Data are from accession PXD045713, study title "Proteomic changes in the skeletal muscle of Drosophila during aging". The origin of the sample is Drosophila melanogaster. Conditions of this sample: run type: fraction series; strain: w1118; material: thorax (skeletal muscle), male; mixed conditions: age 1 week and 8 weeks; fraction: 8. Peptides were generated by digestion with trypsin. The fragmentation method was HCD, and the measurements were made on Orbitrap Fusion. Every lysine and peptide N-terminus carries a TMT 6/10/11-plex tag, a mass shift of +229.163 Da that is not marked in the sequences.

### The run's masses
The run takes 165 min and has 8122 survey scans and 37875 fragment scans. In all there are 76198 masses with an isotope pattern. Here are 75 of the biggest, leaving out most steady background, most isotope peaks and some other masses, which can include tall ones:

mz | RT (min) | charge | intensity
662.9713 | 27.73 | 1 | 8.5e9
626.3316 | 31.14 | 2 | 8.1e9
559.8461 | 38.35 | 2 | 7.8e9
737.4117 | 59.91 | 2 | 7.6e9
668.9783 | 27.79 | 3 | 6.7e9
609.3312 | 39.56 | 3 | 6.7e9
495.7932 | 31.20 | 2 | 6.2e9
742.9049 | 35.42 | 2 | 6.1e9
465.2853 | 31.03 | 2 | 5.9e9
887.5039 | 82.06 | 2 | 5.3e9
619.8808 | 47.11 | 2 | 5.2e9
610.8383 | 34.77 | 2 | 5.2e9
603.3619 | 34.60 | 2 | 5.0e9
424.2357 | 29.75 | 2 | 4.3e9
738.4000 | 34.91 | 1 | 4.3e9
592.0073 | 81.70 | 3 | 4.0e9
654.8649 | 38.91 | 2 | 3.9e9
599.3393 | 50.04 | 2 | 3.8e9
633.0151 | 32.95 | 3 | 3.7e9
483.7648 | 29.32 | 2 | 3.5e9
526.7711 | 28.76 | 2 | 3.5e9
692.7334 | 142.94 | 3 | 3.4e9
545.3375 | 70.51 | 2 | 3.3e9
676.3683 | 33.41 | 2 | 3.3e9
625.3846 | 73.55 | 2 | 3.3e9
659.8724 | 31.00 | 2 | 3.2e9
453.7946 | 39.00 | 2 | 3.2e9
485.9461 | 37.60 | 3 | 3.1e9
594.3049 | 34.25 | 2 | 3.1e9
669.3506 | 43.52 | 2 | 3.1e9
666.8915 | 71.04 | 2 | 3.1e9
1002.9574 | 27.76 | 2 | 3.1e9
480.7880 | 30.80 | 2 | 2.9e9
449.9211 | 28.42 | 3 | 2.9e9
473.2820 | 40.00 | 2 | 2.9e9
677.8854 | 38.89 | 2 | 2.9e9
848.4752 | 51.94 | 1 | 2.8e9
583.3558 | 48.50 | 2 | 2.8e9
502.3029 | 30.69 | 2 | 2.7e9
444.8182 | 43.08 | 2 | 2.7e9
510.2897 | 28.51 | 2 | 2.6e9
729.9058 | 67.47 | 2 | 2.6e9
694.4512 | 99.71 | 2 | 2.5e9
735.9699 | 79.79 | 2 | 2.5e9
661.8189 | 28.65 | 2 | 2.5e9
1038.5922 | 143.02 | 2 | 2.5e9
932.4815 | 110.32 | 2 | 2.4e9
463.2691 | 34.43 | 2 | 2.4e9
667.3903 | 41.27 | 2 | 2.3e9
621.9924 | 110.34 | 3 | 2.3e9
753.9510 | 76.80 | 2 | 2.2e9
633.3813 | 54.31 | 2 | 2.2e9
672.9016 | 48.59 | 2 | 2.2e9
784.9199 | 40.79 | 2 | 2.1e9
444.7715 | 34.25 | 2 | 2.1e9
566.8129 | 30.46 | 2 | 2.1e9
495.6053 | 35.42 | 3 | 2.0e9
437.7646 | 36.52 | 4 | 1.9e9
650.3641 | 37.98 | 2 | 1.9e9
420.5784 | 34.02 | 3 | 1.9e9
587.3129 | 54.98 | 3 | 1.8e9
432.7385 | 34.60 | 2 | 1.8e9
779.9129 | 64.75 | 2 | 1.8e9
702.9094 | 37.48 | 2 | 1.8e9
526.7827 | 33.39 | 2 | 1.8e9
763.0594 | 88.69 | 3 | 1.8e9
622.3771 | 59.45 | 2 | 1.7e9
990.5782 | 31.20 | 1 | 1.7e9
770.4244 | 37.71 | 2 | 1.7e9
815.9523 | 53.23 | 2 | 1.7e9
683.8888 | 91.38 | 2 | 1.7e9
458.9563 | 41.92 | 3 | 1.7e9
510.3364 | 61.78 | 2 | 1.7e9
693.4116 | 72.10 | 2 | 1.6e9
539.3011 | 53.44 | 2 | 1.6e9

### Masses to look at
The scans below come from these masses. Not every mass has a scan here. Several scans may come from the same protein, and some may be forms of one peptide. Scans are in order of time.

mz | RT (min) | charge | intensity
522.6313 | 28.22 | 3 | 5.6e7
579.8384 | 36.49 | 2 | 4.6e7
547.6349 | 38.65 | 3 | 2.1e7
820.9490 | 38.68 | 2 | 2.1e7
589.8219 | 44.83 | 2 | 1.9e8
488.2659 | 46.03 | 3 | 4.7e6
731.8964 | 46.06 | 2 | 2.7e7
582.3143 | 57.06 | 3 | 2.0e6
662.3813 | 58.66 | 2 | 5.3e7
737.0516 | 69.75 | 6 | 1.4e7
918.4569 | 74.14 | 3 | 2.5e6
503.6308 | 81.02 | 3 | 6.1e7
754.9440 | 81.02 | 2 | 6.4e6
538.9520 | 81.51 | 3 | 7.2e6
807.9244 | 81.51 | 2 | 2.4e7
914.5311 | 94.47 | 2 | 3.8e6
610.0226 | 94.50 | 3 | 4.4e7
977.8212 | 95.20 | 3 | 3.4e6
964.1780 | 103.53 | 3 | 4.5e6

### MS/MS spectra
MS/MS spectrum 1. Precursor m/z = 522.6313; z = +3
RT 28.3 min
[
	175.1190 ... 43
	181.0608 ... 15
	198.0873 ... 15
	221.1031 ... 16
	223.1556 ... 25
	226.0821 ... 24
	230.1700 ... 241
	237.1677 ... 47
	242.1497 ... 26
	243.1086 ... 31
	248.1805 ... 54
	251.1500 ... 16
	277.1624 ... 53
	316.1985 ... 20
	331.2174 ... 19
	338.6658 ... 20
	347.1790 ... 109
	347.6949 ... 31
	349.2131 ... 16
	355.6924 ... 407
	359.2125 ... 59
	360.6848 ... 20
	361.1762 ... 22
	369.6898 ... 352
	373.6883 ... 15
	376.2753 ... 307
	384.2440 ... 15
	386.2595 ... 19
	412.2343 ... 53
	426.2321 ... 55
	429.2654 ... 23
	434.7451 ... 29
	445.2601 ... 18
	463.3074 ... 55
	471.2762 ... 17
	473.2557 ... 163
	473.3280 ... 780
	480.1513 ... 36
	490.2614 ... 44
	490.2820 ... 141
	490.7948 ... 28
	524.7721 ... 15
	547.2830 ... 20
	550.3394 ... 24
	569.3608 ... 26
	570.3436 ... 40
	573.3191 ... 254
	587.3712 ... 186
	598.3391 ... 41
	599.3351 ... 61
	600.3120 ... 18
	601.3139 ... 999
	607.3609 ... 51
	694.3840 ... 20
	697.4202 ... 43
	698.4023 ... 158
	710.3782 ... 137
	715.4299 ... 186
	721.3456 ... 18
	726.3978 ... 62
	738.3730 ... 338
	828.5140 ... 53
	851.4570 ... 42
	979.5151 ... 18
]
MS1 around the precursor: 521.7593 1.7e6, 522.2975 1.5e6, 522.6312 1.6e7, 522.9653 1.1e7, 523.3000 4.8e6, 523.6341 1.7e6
Possible sequences:
#1 ENQHIQNPK	confident, 99%
Peak identities: 223.1556 [internal-HI-CO]; 230.1700 [cleaved tag]; 237.1677 [y2++]; 242.1497 [internal-IQ]; 243.1086 [internal-NQ]; 251.1500 [internal-HI]; 331.2174 [a1]; 359.2125 [b1]; 360.6848 [b4-H2O++]; 361.1762 [b4-NH3++]; 369.6898 [b4++]; 376.2753 [y1]; 426.2321 [b5++]; 445.2601 [a2]; 473.2557 [b2]; 473.3280 [y2]; 490.2614 [b6++]; 547.2830 [b7++]; 569.3608 [y3-H2O]; 570.3436 [y3-NH3]; 573.3191 [a3]; 587.3712 [y3]; 601.3139 [b3]; 697.4202 [y4-H2O]; 698.4023 [y4-NH3]; 710.3782 [a4]; 715.4299 [y4]; 721.3456 [b4-NH3]; 738.3730 [b4]; 828.5140 [y5]; 851.4570 [b5]; 979.5151 [b6]

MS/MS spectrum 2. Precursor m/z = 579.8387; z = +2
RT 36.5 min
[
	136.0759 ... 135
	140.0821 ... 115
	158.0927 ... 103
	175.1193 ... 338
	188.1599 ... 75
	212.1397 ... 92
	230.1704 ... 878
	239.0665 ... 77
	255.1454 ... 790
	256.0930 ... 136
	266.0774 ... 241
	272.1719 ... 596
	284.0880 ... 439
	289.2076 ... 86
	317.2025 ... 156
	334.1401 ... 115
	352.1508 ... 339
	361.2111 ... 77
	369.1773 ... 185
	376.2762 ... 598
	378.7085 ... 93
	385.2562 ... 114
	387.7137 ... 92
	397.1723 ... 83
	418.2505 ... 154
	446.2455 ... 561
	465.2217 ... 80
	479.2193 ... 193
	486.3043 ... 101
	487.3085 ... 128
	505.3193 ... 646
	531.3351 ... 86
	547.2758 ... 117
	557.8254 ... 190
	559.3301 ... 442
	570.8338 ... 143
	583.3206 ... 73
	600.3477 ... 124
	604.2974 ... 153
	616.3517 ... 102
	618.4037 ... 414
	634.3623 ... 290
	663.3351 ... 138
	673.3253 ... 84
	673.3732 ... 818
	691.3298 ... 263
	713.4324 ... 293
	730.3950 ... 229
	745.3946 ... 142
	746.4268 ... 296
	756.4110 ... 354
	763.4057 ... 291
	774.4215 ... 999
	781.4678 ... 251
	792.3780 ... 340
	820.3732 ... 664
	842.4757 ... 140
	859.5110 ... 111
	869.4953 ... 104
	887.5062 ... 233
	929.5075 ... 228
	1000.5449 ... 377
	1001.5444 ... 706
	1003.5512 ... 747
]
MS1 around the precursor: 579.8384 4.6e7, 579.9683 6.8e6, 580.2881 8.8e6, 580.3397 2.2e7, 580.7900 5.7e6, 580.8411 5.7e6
Possible sequences:
#1 SEINTIPR	confident, 99%
Peak identities: 158.0927 [y1-NH3]; 175.1193 [y1]; 230.1704 [cleaved tag]; 255.1454 [y2-NH3]; 272.1719 [y2]; 289.2076 [a1]; 317.2025 [b1]; 385.2562 [y3]; 418.2505 [a2]; 446.2455 [b2]; 486.3043 [y4]; 531.3351 [a3]; 559.3301 [b3]; 570.8338 [parent-H2O++]; 583.3206 [y5-NH3]; 600.3477 [y5]; 673.3732 [b4]; 713.4324 [y6]; 746.4268 [a5]; 756.4110 [b5-H2O]; 774.4215 [b5]; 842.4757 [y7]; 859.5110 [a6]; 869.4953 [b6-H2O]; 887.5062 [b6]
Probable co-eluting peptide: MGEGSEHYIEK (3+), giving 376.2762 [y1]; 505.3193 [y2]; 547.2758 [b3]; 604.2974 [b4]; 618.4037 [y3]; 691.3298 [b5]; 781.4678 [y4]; 820.3732 [b6]

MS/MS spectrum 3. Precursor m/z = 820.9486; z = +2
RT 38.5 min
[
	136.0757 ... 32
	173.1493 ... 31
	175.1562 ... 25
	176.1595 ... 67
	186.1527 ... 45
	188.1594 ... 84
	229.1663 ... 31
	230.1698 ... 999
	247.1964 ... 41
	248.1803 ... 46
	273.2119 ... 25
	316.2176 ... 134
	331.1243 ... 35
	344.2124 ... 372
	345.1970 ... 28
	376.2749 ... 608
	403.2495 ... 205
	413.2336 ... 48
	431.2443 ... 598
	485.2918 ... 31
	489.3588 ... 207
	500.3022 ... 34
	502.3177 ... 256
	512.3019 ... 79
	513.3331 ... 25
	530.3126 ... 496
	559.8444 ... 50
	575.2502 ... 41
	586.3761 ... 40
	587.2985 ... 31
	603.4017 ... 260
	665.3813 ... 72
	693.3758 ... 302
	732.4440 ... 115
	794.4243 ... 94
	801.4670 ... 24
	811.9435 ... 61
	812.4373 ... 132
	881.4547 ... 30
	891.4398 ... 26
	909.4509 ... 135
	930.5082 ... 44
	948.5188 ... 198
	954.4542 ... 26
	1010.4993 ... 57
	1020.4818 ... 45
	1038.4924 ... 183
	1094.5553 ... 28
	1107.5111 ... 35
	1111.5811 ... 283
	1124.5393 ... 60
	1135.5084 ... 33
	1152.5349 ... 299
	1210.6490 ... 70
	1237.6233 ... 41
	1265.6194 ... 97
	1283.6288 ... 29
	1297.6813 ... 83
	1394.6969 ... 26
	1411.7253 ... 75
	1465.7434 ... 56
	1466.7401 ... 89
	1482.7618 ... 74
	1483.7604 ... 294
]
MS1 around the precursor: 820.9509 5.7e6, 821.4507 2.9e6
Possible sequences:
#1 NSVYESENIK	confident, 99%
Peak identities: 136.0757 [imm Y]; 230.1698 [cleaved tag]; 316.2176 [a1]; 331.1243 [internal-SEN]; 344.2124 [b1]; 376.2749 [y1]; 403.2495 [a2]; 413.2336 [b2-H2O]; 431.2443 [b2]; 489.3588 [y2]; 502.3177 [a3]; 512.3019 [b3-H2O]; 530.3126 [b3]; 586.3761 [y3-NH3]; 603.4017 [y3]; 665.3813 [a4]; 693.3758 [b4]; 732.4440 [y4]; 801.4670 [y5-H2O]; 811.9435 [parent-H2O++]; 812.4373 [parent-NH3++]; 881.4547 [a6]; 891.4398 [b6-H2O]; 909.4509 [b6]; 930.5082 [y6-H2O]; 948.5188 [y6]; 1010.4993 [a7]; 1020.4818 [b7-H2O]; 1038.4924 [b7]; 1094.5553 [y7-NH3]; 1111.5811 [y7]; 1124.5393 [a8]; 1135.5084 [b8-NH3]; 1152.5349 [b8]; 1210.6490 [y8]; 1237.6233 [a9]; 1265.6194 [b9]; 1297.6813 [y9]

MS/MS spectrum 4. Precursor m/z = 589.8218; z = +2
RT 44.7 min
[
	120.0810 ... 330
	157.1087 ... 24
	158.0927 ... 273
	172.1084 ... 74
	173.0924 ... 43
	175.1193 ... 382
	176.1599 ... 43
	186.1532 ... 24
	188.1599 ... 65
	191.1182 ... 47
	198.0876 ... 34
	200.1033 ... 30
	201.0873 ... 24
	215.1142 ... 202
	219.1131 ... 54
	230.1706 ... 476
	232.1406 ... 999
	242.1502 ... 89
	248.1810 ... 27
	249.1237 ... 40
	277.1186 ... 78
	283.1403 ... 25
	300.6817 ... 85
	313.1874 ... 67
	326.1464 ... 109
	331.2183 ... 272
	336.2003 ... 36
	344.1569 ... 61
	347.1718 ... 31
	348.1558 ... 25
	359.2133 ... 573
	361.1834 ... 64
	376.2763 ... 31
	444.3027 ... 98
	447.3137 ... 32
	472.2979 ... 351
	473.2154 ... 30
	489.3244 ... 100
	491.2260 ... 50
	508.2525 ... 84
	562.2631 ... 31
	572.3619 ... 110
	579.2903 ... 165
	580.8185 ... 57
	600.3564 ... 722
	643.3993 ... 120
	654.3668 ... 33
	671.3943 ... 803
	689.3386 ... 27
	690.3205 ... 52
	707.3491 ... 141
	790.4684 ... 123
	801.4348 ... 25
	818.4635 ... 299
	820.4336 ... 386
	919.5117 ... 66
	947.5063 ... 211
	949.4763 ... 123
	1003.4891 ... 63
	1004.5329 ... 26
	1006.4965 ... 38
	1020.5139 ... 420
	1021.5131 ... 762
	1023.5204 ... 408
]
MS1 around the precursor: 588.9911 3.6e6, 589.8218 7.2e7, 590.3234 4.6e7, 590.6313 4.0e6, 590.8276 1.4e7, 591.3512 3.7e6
Possible sequences:
#1 ELQAFEGR	confident, 99%
Peak identities: 120.0810 [imm F]; 157.1087 [y1-H2O]; 158.0927 [y1-NH3]; 172.1084 [internal-QA-CO]; 175.1193 [y1]; 191.1182 [internal-AF-CO]; 200.1033 [internal-QA]; 215.1142 [y2-NH3]; 219.1131 [internal-AF]; 230.1706 [cleaved tag]; 232.1406 [y2]; 242.1502 [internal-LQ]; 249.1237 [internal-FE-CO]; 277.1186 [internal-FE]; 313.1874 [internal-LQA]; 331.2183 [a1]; 344.1569 [y3-NH3]; 347.1718 [internal-QAF]; 348.1558 [internal-AFE]; 359.2133 [b1]; 361.1834 [y3]; 444.3027 [a2]; 472.2979 [b2]; 491.2260 [y4-NH3]; 508.2525 [y4]; 562.2631 [y5-NH3]; 572.3619 [a3]; 579.2903 [y5]; 580.8185 [parent-H2O++]; 600.3564 [b3]; 643.3993 [a4]; 654.3668 [b4-NH3]; 671.3943 [b4]; 689.3386 [y6-H2O]; 690.3205 [y6-NH3]; 707.3491 [y6]; 790.4684 [a5]; 801.4348 [b5-NH3]; 818.4635 [b5]; 820.4336 [y7]; 919.5117 [a6]; 947.5063 [b6]; 1004.5329 [b7]

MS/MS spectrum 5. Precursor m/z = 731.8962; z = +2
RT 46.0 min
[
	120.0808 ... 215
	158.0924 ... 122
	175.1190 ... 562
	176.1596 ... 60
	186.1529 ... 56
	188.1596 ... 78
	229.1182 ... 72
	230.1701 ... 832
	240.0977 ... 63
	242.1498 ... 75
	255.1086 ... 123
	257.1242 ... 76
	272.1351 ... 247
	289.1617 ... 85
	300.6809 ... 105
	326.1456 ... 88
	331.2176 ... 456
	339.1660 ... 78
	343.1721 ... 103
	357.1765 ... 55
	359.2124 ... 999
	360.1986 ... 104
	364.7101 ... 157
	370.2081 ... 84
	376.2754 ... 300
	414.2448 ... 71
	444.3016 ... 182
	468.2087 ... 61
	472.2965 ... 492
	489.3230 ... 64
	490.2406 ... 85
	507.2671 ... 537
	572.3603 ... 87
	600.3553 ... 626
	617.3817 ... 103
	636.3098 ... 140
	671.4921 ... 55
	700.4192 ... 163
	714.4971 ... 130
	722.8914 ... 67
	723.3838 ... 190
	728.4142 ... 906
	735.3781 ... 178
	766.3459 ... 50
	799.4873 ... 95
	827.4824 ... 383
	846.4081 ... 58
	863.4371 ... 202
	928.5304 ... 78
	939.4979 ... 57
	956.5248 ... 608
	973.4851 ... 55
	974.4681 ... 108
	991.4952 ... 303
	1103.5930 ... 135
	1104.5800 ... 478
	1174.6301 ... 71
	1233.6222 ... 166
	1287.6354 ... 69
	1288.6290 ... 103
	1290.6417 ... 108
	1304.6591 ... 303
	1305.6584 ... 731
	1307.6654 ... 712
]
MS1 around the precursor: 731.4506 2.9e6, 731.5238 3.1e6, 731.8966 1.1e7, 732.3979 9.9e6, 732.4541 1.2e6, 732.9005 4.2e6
Possible sequences:
#1 EIQQVEFANR	confident, 99%
Peak identities: 120.0808 [imm F]; 158.0924 [y1-NH3]; 175.1190 [y1]; 229.1182 [internal-VE]; 230.1701 [cleaved tag]; 242.1498 [internal-IQ]; 257.1242 [internal-QQ]; 272.1351 [y2-NH3]; 289.1617 [y2]; 331.2176 [a1]; 339.1660 [internal-QVE-H2O]; 343.1721 [y3-NH3]; 357.1765 [internal-QVE]; 359.2124 [b1]; 360.1986 [y3]; 370.2081 [internal-IQQ]; 444.3016 [a2]; 472.2965 [b2]; 490.2406 [y4-NH3]; 507.2671 [y4]; 572.3603 [a3]; 600.3553 [b3]; 636.3098 [y5]; 700.4192 [a4]; 722.8914 [parent-H2O++]; 723.3838 [parent-NH3++]; 728.4142 [b4]; 735.3781 [y6]; 799.4873 [a5]; 827.4824 [b5]; 846.4081 [y7-NH3]; 863.4371 [y7]; 928.5304 [a6]; 939.4979 [b6-NH3]; 956.5248 [b6]; 973.4851 [y8-H2O]; 974.4681 [y8-NH3]; 991.4952 [y8]; 1103.5930 [b7]; 1104.5800 [y9]; 1174.6301 [b8]

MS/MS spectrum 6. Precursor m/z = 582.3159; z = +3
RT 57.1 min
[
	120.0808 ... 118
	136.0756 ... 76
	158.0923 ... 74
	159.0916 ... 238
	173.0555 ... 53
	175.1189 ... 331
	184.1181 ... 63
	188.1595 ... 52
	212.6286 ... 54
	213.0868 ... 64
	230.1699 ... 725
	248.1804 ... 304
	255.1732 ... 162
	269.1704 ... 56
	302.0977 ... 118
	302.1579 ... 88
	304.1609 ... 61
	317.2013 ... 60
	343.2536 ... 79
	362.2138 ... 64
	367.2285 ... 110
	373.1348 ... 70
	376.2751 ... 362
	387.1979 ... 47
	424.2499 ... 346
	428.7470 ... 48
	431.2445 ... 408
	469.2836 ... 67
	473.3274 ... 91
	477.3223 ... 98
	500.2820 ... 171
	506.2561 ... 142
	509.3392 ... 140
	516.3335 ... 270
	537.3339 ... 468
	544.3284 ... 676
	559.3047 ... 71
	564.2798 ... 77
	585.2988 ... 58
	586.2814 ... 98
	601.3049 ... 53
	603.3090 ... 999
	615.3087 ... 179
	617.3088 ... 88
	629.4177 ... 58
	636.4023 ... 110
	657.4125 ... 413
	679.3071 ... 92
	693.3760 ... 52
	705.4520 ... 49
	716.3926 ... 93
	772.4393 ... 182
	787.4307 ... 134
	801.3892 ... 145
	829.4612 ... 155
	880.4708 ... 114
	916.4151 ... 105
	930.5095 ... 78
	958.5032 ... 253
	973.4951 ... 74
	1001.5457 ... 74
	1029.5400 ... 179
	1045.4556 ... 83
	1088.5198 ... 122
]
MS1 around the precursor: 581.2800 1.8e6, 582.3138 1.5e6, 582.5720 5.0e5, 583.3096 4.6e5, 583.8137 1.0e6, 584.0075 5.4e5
Possible sequences:
#1 SNLLDGEAIPTTER	confident, 99%
Peak identities: 158.0923 [y1-NH3]; 173.0555 [internal-DG]; 175.1189 [y1]; 230.1699 [cleaved tag]; 302.0977 [internal-DGE]; 302.1579 [y5++]; 304.1609 [y2]; 317.2013 [b1]; 373.1348 [internal-DGEA]; 387.1979 [y3-H2O]; 431.2445 [b2]; 506.2561 [y4]; 516.3335 [a3]; 544.3284 [b3]; 585.2988 [y5-H2O]; 586.2814 [y5-NH3]; 601.3049 [y11++]; 603.3090 [y5]; 629.4177 [a4]; 657.4125 [b4]; 716.3926 [y6]; 772.4393 [b5]; 787.4307 [y7]; 829.4612 [b6]; 930.5095 [a7]; 958.5032 [b7]; 973.4951 [y9]; 1001.5457 [a8]; 1029.5400 [b8]; 1088.5198 [y10]

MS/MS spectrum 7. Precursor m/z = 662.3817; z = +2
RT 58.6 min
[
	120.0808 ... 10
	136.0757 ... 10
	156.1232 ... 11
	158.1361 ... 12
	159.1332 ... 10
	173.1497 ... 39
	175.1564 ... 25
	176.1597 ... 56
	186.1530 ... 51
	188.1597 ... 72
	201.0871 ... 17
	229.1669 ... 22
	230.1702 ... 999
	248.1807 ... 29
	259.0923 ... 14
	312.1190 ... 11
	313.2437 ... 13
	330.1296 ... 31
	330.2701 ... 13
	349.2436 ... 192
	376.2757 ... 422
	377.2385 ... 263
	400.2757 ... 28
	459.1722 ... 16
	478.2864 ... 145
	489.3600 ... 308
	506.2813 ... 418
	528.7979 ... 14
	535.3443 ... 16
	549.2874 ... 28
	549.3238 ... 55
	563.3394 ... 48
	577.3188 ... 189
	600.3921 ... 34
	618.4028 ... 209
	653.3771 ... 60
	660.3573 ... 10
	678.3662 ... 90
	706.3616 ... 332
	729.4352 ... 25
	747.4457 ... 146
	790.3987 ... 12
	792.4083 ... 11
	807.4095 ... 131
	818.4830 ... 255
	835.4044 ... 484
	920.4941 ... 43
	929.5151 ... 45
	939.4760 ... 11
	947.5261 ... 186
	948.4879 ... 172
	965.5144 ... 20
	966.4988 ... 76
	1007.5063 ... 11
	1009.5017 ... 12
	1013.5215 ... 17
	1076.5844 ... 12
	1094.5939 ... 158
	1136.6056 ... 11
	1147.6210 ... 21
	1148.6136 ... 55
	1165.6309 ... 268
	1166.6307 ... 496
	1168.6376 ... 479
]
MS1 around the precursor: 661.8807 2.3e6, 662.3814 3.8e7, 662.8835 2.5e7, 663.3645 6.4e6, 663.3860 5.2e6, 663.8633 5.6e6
Possible sequences:
#1 FEAEELK	confident, 99%
Peak identities: 120.0808 [imm F]; 201.0871 [internal-EA]; 230.1702 [cleaved tag]; 259.0923 [internal-EE]; 312.1190 [internal-EAE-H2O]; 330.1296 [internal-EAE]; 349.2436 [a1]; 376.2757 [y1]; 377.2385 [b1]; 459.1722 [internal-EAEE]; 478.2864 [a2]; 489.3600 [y2]; 506.2813 [b2]; 549.3238 [a3]; 577.3188 [b3]; 600.3921 [y3-H2O]; 618.4028 [y3]; 653.3771 [parent-H2O++]; 678.3662 [a4]; 706.3616 [b4]; 729.4352 [y4-H2O]; 747.4457 [y4]; 807.4095 [a5]; 818.4830 [y5]; 835.4044 [b5]; 920.4941 [a6]; 929.5151 [y6-H2O]; 947.5261 [y6]; 948.4879 [b6]

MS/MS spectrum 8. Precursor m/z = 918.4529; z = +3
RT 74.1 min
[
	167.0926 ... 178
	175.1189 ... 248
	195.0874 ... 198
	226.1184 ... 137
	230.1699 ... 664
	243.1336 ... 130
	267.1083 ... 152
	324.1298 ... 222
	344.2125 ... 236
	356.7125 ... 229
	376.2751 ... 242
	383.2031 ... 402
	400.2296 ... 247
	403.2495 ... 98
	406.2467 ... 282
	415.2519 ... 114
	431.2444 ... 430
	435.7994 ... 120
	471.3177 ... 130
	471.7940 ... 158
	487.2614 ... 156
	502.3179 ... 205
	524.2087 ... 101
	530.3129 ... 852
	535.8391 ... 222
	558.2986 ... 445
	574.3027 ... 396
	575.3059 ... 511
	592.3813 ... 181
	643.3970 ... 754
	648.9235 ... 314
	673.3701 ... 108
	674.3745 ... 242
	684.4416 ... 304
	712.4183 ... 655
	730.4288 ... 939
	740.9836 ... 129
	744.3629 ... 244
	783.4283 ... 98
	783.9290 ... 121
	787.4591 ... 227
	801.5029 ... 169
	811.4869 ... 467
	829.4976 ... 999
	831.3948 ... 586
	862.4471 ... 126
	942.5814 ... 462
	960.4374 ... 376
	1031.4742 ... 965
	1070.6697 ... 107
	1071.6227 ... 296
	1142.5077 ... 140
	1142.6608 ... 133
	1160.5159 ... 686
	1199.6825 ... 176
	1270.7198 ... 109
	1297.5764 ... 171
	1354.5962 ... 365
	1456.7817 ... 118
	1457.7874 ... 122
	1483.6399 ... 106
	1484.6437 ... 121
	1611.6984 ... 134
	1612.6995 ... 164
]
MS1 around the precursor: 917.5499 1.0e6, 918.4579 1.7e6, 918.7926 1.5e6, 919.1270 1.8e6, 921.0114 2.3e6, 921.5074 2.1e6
Possible sequences:
#1 NSVISVIEAGAEGHEAESGEASPQR	confident, 99%
Peak identities: 167.0926 [internal-GH-CO]; 175.1189 [y1]; 195.0874 [internal-GH]; 226.1184 [internal-PQ]; 230.1699 [cleaved tag]; 243.1336 [internal-IE]; 267.1083 [internal-HE]; 324.1298 [internal-EGH]; 344.2125 [b1]; 383.2031 [y3-NH3]; 400.2296 [y3]; 403.2495 [a2]; 431.2444 [b2]; 487.2614 [y4]; 502.3179 [a3]; 530.3129 [b3]; 558.2986 [y5]; 643.3970 [b4]; 712.4183 [b5-H2O]; 730.4288 [b5]; 744.3629 [y7]; 801.5029 [a6]; 811.4869 [b6-H2O]; 829.4976 [b6]; 831.3948 [y8]; 942.5814 [b7]; 960.4374 [y9]; 1031.4742 [y10]; 1071.6227 [b8]; 1142.5077 [y11-H2O]; 1142.6608 [b9]; 1160.5159 [y11]; 1199.6825 [b10]; 1270.7198 [b11]; 1297.5764 [y12]; 1354.5962 [y13]; 1456.7817 [b13]; 1457.7874 [b13 13C]; 1483.6399 [y14]; 1484.6437 [y14 13C]; 1611.6984 [y16]; 1612.6995 [y16 13C]

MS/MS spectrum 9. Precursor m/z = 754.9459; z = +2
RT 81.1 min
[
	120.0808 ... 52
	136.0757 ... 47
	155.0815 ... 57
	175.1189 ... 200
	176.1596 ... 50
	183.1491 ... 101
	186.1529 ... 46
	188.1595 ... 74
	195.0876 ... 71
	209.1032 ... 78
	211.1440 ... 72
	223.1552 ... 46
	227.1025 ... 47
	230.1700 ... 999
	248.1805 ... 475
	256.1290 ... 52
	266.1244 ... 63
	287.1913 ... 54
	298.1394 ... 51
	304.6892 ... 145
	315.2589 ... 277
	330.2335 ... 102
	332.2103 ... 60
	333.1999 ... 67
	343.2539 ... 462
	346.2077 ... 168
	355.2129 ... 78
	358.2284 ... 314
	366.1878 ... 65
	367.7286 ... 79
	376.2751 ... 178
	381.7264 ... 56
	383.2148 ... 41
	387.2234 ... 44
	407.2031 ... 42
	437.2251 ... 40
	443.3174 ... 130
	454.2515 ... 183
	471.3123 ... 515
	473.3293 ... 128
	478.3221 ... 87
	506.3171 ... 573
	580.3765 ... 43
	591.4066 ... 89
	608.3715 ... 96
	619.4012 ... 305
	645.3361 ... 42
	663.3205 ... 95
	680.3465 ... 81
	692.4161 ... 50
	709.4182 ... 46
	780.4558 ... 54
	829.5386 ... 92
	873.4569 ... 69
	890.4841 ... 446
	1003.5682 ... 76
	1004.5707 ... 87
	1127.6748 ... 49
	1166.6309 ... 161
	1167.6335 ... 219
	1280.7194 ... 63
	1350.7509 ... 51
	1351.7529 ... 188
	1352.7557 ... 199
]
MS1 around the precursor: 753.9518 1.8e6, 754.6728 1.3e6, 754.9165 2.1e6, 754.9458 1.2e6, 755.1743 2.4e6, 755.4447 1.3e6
Possible sequences:
#1 IYIPLPEAHAR	confident, 99%
Peak identities: 136.0757 [imm Y]; 175.1189 [y1]; 230.1700 [cleaved tag]; 298.1394 [internal-PEA]; 315.2589 [a1]; 343.2539 [b1]; 366.1878 [y3-NH3]; 383.2148 [y3]; 437.2251 [y4-NH3]; 454.2515 [y4]; 478.3221 [a2]; 506.3171 [b2]; 591.4066 [a3]; 619.4012 [b3]; 645.3361 [internal-PLPEAH]; 663.3205 [y6-NH3]; 680.3465 [y6]; 829.5386 [b5]; 873.4569 [y8-NH3]; 890.4841 [y8]; 1003.5682 [y9]; 1004.5707 [y9 13C]; 1166.6309 [y10]; 1167.6335 [y10 13C]

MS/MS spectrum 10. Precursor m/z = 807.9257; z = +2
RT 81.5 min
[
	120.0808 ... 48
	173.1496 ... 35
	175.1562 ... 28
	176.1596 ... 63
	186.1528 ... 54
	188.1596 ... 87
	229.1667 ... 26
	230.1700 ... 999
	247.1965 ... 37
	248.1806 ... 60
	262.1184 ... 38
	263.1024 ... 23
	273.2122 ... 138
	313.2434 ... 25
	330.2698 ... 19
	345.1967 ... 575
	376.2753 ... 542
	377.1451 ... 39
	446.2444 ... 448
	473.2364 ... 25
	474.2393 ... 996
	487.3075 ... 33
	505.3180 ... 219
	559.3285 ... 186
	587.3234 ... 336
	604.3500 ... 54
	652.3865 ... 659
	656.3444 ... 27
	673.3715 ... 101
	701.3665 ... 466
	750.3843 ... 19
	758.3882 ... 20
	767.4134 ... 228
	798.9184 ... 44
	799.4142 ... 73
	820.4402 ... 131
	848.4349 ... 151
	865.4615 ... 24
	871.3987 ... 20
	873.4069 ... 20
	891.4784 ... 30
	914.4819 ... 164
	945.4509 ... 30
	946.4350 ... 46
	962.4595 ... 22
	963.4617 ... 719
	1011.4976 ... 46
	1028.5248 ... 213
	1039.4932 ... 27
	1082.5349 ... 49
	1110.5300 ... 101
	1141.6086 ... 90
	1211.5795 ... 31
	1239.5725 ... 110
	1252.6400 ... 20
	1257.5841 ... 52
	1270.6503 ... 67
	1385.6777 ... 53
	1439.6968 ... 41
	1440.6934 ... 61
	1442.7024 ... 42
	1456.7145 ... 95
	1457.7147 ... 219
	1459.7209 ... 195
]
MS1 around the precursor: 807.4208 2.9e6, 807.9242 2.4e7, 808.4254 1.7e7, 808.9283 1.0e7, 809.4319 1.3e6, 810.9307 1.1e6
Possible sequences:
#1 DEINFDFEK	confident, 99%
Peak identities: 120.0808 [imm F]; 230.1700 [cleaved tag]; 262.1184 [internal-NF]; 263.1024 [internal-FD]; 345.1967 [b1]; 376.2753 [y1]; 377.1451 [internal-NFD]; 446.2444 [a2]; 474.2393 [b2]; 487.3075 [y2-H2O]; 505.3180 [y2]; 559.3285 [a3]; 587.3234 [b3]; 652.3865 [y3]; 673.3715 [a4]; 701.3665 [b4]; 750.3843 [y4-NH3]; 767.4134 [y4]; 798.9184 [parent-H2O++]; 799.4142 [parent-NH3++]; 820.4402 [a5]; 848.4349 [b5]; 914.4819 [y5]; 945.4509 [b6-H2O]; 946.4350 [b6-NH3]; 963.4617 [b6]; 1011.4976 [y6-NH3]; 1028.5248 [y6]; 1082.5349 [a7]; 1110.5300 [b7]; 1141.6086 [y7]; 1211.5795 [a8]; 1239.5725 [b8]; 1252.6400 [y8-H2O]; 1270.6503 [y8]

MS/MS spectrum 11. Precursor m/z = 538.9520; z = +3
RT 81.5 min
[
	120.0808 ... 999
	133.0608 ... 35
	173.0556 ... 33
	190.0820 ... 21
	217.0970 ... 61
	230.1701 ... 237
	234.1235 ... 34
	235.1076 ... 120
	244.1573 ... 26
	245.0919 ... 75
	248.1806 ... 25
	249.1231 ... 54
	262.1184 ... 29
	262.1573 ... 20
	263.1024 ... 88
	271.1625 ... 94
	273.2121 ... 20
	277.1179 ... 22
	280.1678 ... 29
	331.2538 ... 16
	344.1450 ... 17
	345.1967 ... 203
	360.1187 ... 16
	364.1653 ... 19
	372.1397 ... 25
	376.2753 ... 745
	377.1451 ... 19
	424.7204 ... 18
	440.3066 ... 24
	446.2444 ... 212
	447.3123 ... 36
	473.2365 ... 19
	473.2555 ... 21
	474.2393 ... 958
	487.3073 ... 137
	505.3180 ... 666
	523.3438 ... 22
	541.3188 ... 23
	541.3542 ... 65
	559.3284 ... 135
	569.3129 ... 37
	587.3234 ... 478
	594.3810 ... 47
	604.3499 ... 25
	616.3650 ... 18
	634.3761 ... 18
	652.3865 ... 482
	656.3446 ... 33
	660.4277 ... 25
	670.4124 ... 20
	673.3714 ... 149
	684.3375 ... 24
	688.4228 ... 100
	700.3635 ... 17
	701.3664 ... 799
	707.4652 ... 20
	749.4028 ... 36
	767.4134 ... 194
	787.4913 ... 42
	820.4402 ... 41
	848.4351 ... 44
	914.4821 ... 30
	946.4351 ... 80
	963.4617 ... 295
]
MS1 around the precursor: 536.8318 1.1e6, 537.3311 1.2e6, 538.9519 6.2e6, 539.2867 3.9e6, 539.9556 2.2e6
Same neutral mass as scan 10, at another charge and at about the same time. Recurring here: that scan's b4, b5, b6, y1, y2, y3, y4 and y5.
Possible sequences:
#1 DEINFDFEK	confident, 99%
Peak identities: 120.0808 [imm F]; 230.1701 [cleaved tag]; 234.1235 [internal-NF-CO]; 235.1076 [internal-FD-CO]; 244.1573 [y2-H2O++]; 249.1231 [internal-FE-CO]; 262.1184 [internal-NF]; 263.1024 [internal-FD]; 277.1179 [internal-FE]; 345.1967 [b1]; 376.2753 [y1]; 377.1451 [internal-NFD]; 446.2444 [a2]; 474.2393 [b2]; 487.3073 [y2-H2O]; 505.3180 [y2]; 559.3284 [a3]; 569.3129 [b3-H2O]; 587.3234 [b3]; 634.3761 [y3-H2O]; 652.3865 [y3]; 673.3714 [a4]; 684.3375 [b4-NH3]; 701.3664 [b4]; 749.4028 [y4-H2O]; 767.4134 [y4]; 820.4402 [a5]; 848.4351 [b5]; 914.4821 [y5]; 946.4351 [b6-NH3]; 963.4617 [b6]

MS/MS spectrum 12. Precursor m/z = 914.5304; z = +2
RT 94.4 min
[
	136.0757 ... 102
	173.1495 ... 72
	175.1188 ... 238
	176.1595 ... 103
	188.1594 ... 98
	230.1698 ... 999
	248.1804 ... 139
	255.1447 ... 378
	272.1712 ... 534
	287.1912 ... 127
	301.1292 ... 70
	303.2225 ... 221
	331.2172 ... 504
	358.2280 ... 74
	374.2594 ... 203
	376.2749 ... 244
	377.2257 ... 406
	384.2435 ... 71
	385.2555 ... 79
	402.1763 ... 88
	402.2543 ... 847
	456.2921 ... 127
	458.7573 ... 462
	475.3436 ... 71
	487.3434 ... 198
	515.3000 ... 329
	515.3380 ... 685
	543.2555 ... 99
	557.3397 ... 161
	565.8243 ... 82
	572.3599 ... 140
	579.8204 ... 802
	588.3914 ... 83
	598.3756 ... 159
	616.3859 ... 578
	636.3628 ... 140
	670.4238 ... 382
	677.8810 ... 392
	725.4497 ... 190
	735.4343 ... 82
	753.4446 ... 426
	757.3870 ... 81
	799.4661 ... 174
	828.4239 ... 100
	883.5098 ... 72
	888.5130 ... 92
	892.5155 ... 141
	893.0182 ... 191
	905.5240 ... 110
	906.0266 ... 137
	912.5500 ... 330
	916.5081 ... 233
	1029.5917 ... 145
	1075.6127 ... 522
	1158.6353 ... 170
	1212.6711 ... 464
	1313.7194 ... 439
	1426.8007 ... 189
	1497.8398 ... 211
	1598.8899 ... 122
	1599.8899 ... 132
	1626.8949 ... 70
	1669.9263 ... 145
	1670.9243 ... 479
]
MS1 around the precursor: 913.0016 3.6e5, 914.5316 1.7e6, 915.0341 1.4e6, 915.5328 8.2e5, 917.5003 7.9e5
Possible sequences:
#1 TALTHYLEITAIPR	confident, 99%
Peak identities: 136.0757 [imm Y]; 175.1188 [y1]; 230.1698 [cleaved tag]; 255.1447 [y2-NH3]; 272.1712 [y2]; 301.1292 [internal-HY]; 303.2225 [a1]; 331.2172 [b1]; 374.2594 [a2]; 384.2435 [b2-H2O]; 385.2555 [y3]; 402.1763 [internal-THY]; 402.2543 [b2]; 456.2921 [y4]; 487.3434 [a3]; 515.3000 [b7++]; 515.3380 [b3]; 543.2555 [internal-HYLE]; 557.3397 [y5]; 579.8204 [b8++]; 588.3914 [a4]; 598.3756 [b4-H2O]; 616.3859 [b4]; 636.3628 [b9++]; 670.4238 [y6]; 677.8810 [b10-H2O++]; 725.4497 [a5]; 735.4343 [b5-H2O]; 753.4446 [b5]; 799.4661 [y7]; 888.5130 [a6]; 905.5240 [parent-H2O++]; 906.0266 [parent-H2O++ 13C]; 912.5500 [y8]; 916.5081 [b6]; 1029.5917 [b7]; 1075.6127 [y9]; 1158.6353 [b8]; 1212.6711 [y10]; 1313.7194 [y11]; 1426.8007 [y12]; 1497.8398 [y13]

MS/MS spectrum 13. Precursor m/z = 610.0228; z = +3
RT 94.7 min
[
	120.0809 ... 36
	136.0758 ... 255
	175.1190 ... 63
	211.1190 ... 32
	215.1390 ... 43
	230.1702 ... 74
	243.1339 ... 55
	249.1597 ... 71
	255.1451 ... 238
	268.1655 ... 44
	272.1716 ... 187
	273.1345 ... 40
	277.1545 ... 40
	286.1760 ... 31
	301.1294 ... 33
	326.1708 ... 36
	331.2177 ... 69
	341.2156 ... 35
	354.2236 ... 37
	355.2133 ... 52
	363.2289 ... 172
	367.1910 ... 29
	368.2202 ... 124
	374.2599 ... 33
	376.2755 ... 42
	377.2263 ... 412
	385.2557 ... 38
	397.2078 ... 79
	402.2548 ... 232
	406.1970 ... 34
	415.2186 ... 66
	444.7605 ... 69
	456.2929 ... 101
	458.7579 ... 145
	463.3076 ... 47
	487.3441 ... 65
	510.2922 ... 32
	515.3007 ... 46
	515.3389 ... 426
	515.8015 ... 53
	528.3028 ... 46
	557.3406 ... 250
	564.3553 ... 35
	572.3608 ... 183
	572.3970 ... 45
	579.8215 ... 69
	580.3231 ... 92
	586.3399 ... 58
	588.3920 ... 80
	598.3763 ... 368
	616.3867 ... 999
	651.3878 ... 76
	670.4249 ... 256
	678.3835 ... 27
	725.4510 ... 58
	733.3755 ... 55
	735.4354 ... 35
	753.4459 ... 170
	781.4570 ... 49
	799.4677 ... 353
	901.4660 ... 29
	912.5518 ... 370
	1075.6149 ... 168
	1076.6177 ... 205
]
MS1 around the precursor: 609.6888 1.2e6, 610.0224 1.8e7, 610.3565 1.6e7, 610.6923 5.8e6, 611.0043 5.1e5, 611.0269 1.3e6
The same neutral mass as scan 12, at another charge and at about the same time. Recurring here: scan 12's y2, y3, y4, y5, y6, y7, y8 and y9.
Possible sequences:
#1 TALTHYLEITAIPR	confident, 99%
Peak identities: 136.0758 [imm Y]; 175.1190 [y1]; 215.1390 [internal-LT]; 230.1702 [cleaved tag]; 243.1339 [internal-LE]; 249.1597 [internal-YL-CO]; 255.1451 [y2-NH3]; 268.1655 [internal-ALT-H2O]; 272.1716 [y2]; 273.1345 [internal-HY-CO]; 277.1545 [internal-YL]; 286.1760 [internal-ALT]; 301.1294 [internal-HY]; 331.2177 [b1]; 368.2202 [b5-H2O++]; 374.2599 [a2]; 377.2263 [b5++]; 385.2557 [y3]; 402.2548 [b2]; 406.1970 [internal-YLE]; 415.2186 [internal-EITA]; 456.2929 [y4]; 458.7579 [b6++]; 487.3441 [a3]; 515.3007 [b7++]; 515.3389 [b3]; 515.8015 [b7++ 13C]; 557.3406 [y5]; 579.8215 [b8++]; 580.3231 [b8++ 13C]; 588.3920 [a4]; 598.3763 [b4-H2O]; 616.3867 [b4]; 670.4249 [y6]; 725.4510 [a5]; 735.4354 [b5-H2O]; 753.4459 [b5]; 781.4570 [y7-H2O]; 799.4677 [y7]; 912.5518 [y8]; 1075.6149 [y9]; 1076.6177 [y9 13C]
Probable co-eluting peptide: NLEM(ox)VSFLSTSK (3+), giving 376.2755 [y1]; 463.3076 [y2]; 564.3553 [y3]; 586.3399 [b3]; 651.3878 [y4]; 733.3755 [b4]

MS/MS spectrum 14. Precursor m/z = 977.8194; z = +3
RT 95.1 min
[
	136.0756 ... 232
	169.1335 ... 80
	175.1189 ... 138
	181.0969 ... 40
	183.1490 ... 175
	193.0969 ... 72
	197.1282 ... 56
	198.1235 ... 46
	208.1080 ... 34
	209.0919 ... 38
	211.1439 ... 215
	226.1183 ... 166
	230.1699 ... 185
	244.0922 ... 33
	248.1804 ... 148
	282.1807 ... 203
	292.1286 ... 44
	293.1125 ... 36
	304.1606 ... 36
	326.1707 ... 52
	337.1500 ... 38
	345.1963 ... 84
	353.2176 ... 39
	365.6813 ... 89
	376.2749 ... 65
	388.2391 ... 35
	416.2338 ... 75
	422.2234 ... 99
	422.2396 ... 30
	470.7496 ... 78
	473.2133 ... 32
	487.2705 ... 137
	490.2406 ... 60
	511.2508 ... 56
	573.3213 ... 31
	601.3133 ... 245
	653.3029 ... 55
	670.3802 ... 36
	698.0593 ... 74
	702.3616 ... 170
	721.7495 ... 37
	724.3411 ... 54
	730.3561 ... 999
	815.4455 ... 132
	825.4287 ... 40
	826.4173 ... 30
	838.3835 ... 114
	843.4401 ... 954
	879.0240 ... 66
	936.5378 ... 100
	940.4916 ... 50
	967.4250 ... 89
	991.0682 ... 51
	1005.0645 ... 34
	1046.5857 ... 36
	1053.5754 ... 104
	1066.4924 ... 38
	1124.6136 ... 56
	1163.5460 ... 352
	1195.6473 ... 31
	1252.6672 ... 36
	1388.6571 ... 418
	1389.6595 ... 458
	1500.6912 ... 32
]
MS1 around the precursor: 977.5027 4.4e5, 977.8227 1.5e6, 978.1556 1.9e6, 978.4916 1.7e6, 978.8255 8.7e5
Possible sequences:
#1 DAANELPLAAGYQPQPVENAYWER	confident, 99%
Peak identities: 136.0756 [imm Y]; 169.1335 [internal-PV-CO]; 175.1189 [y1]; 183.1490 [internal-LP-CO]; 197.1282 [internal-PV]; 198.1235 [internal-QP-CO]; 211.1439 [internal-LP]; 226.1183 [internal-QP]; 230.1699 [cleaved tag]; 244.0922 [internal-NE]; 282.1807 [internal-PLA]; 292.1286 [internal-YQ]; 304.1606 [y2]; 326.1707 [internal-PVE]; 345.1963 [b1]; 353.2176 [internal-PLAA]; 388.2391 [a2]; 416.2338 [b2]; 422.2396 [internal-PQPV]; 473.2133 [y3-NH3]; 487.2705 [b3]; 490.2406 [y3]; 511.2508 [internal-PVENA]; 573.3213 [a4]; 601.3133 [b4]; 653.3029 [y4]; 702.3616 [a5]; 724.3411 [y5]; 730.3561 [b5]; 815.4455 [a6]; 825.4287 [b6-H2O]; 826.4173 [b6-NH3]; 838.3835 [y6]; 843.4401 [b6]; 940.4916 [b7]; 967.4250 [y7]; 1053.5754 [b8]; 1066.4924 [y8]; 1124.6136 [b9]; 1163.5460 [y9]; 1195.6473 [b10]; 1252.6672 [b11]; 1388.6571 [y11]; 1389.6595 [y11 13C]

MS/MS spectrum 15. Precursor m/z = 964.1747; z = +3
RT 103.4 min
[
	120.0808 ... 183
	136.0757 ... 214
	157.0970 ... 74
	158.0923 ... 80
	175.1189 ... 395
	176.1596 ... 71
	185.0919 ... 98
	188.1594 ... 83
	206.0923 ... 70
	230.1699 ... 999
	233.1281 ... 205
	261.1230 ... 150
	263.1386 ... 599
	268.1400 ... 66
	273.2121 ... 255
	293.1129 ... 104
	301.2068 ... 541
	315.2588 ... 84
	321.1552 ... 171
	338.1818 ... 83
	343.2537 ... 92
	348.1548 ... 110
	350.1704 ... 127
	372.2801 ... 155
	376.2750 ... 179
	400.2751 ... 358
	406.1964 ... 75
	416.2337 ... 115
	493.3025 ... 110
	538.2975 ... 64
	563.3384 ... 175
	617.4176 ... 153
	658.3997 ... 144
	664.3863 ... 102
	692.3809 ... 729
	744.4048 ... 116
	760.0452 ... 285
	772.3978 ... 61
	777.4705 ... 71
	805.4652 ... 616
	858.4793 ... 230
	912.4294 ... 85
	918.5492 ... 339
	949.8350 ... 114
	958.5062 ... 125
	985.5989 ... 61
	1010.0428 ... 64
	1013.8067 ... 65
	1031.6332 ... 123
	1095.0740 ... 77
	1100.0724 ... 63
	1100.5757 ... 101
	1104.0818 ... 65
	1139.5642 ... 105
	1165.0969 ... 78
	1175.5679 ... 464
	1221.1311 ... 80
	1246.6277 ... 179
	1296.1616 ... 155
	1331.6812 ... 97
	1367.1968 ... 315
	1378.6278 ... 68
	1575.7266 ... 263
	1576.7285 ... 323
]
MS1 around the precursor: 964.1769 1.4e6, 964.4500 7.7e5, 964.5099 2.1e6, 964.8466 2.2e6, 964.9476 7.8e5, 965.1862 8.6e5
Possible sequences:
#1 AVYEIILQRPTSDSNTTSFSLYR	confident, 99%
Peak identities: 120.0808 [imm F]; 136.0757 [imm Y]; 158.0923 [y1-NH3]; 175.1189 [y1]; 230.1699 [cleaved tag]; 263.1386 [internal-VY]; 273.2121 [a1]; 293.1129 [internal-YE]; 301.2068 [b1]; 321.1552 [y2-NH3]; 338.1818 [y2]; 372.2801 [a2]; 400.2751 [b2]; 406.1964 [internal-YEI]; 538.2975 [y4]; 563.3384 [b3]; 658.3997 [b9++]; 664.3863 [a4]; 692.3809 [b4]; 772.3978 [y6]; 777.4705 [a5]; 805.4652 [b5]; 858.4793 [b13++]; 918.5492 [b6]; 958.5062 [parent-NH3+++]; 1031.6332 [b7]; 1095.0740 [b18-NH3++]; 1100.0724 [y19++]; 1100.5757 [y19++ 13C]; 1175.5679 [y10]; 1575.7266 [y14]; 1576.7285 [y14 13C]

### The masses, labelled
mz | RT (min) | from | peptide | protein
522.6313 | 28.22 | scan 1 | ENQHIQNPK | Gpat4
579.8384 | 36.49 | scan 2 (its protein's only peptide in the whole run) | SEINTIPR | Carboxypeptidase (Q9VJN0) (rests on one peptide)
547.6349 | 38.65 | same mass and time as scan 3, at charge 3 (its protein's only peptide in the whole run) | NSVYESENIK | IP11925p (Q9VBT8) (rests on one peptide)
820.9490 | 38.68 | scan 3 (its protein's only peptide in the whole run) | NSVYESENIK | IP11925p (Q9VBT8) (rests on one peptide)
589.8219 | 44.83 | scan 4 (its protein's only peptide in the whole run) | ELQAFEGR | gag (rests on one peptide)
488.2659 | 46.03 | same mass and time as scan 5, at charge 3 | EIQQVEFANR | Gpat4
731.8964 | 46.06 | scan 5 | EIQQVEFANR | Gpat4
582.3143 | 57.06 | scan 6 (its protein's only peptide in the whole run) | SNLLDGEAIPTTER | l(2)gl (rests on one peptide)
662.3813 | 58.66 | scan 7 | FEAEELK | Gpat4
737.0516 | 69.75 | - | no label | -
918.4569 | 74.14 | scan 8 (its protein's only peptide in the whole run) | NSVISVIEAGAEGHEAESGEASPQR | Uncharacterized protein (Q9VH63) (rests on one peptide)
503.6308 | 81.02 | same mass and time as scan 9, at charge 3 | IYIPLPEAHAR | Vps4
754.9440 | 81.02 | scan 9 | IYIPLPEAHAR | Vps4
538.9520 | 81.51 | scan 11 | DEINFDFEK | Gpat4
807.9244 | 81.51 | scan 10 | DEINFDFEK | Gpat4
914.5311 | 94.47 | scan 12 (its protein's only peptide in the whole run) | TALTHYLEITAIPR | Cpr (rests on one peptide)
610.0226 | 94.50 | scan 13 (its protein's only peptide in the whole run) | TALTHYLEITAIPR | Cpr (rests on one peptide)
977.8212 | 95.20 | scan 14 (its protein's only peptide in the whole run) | DAANELPLAAGYQPQPVENAYWER | ValRS-m (rests on one peptide)
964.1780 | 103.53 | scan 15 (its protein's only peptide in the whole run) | AVYEIILQRPTSDSNTTSFSLYR | phospholipase A2 (Q29R25) (rests on one peptide)

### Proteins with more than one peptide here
- Scans 1, 5, 7, 10 and 11: 4 peptides of Glycerol-3-phosphate acyltransferase 4, isoform D (Gpat4, A0A0B4LGJ9). These scans cover residues 57-65, 114-122, 143-149 and 522-531 of its 537 residues.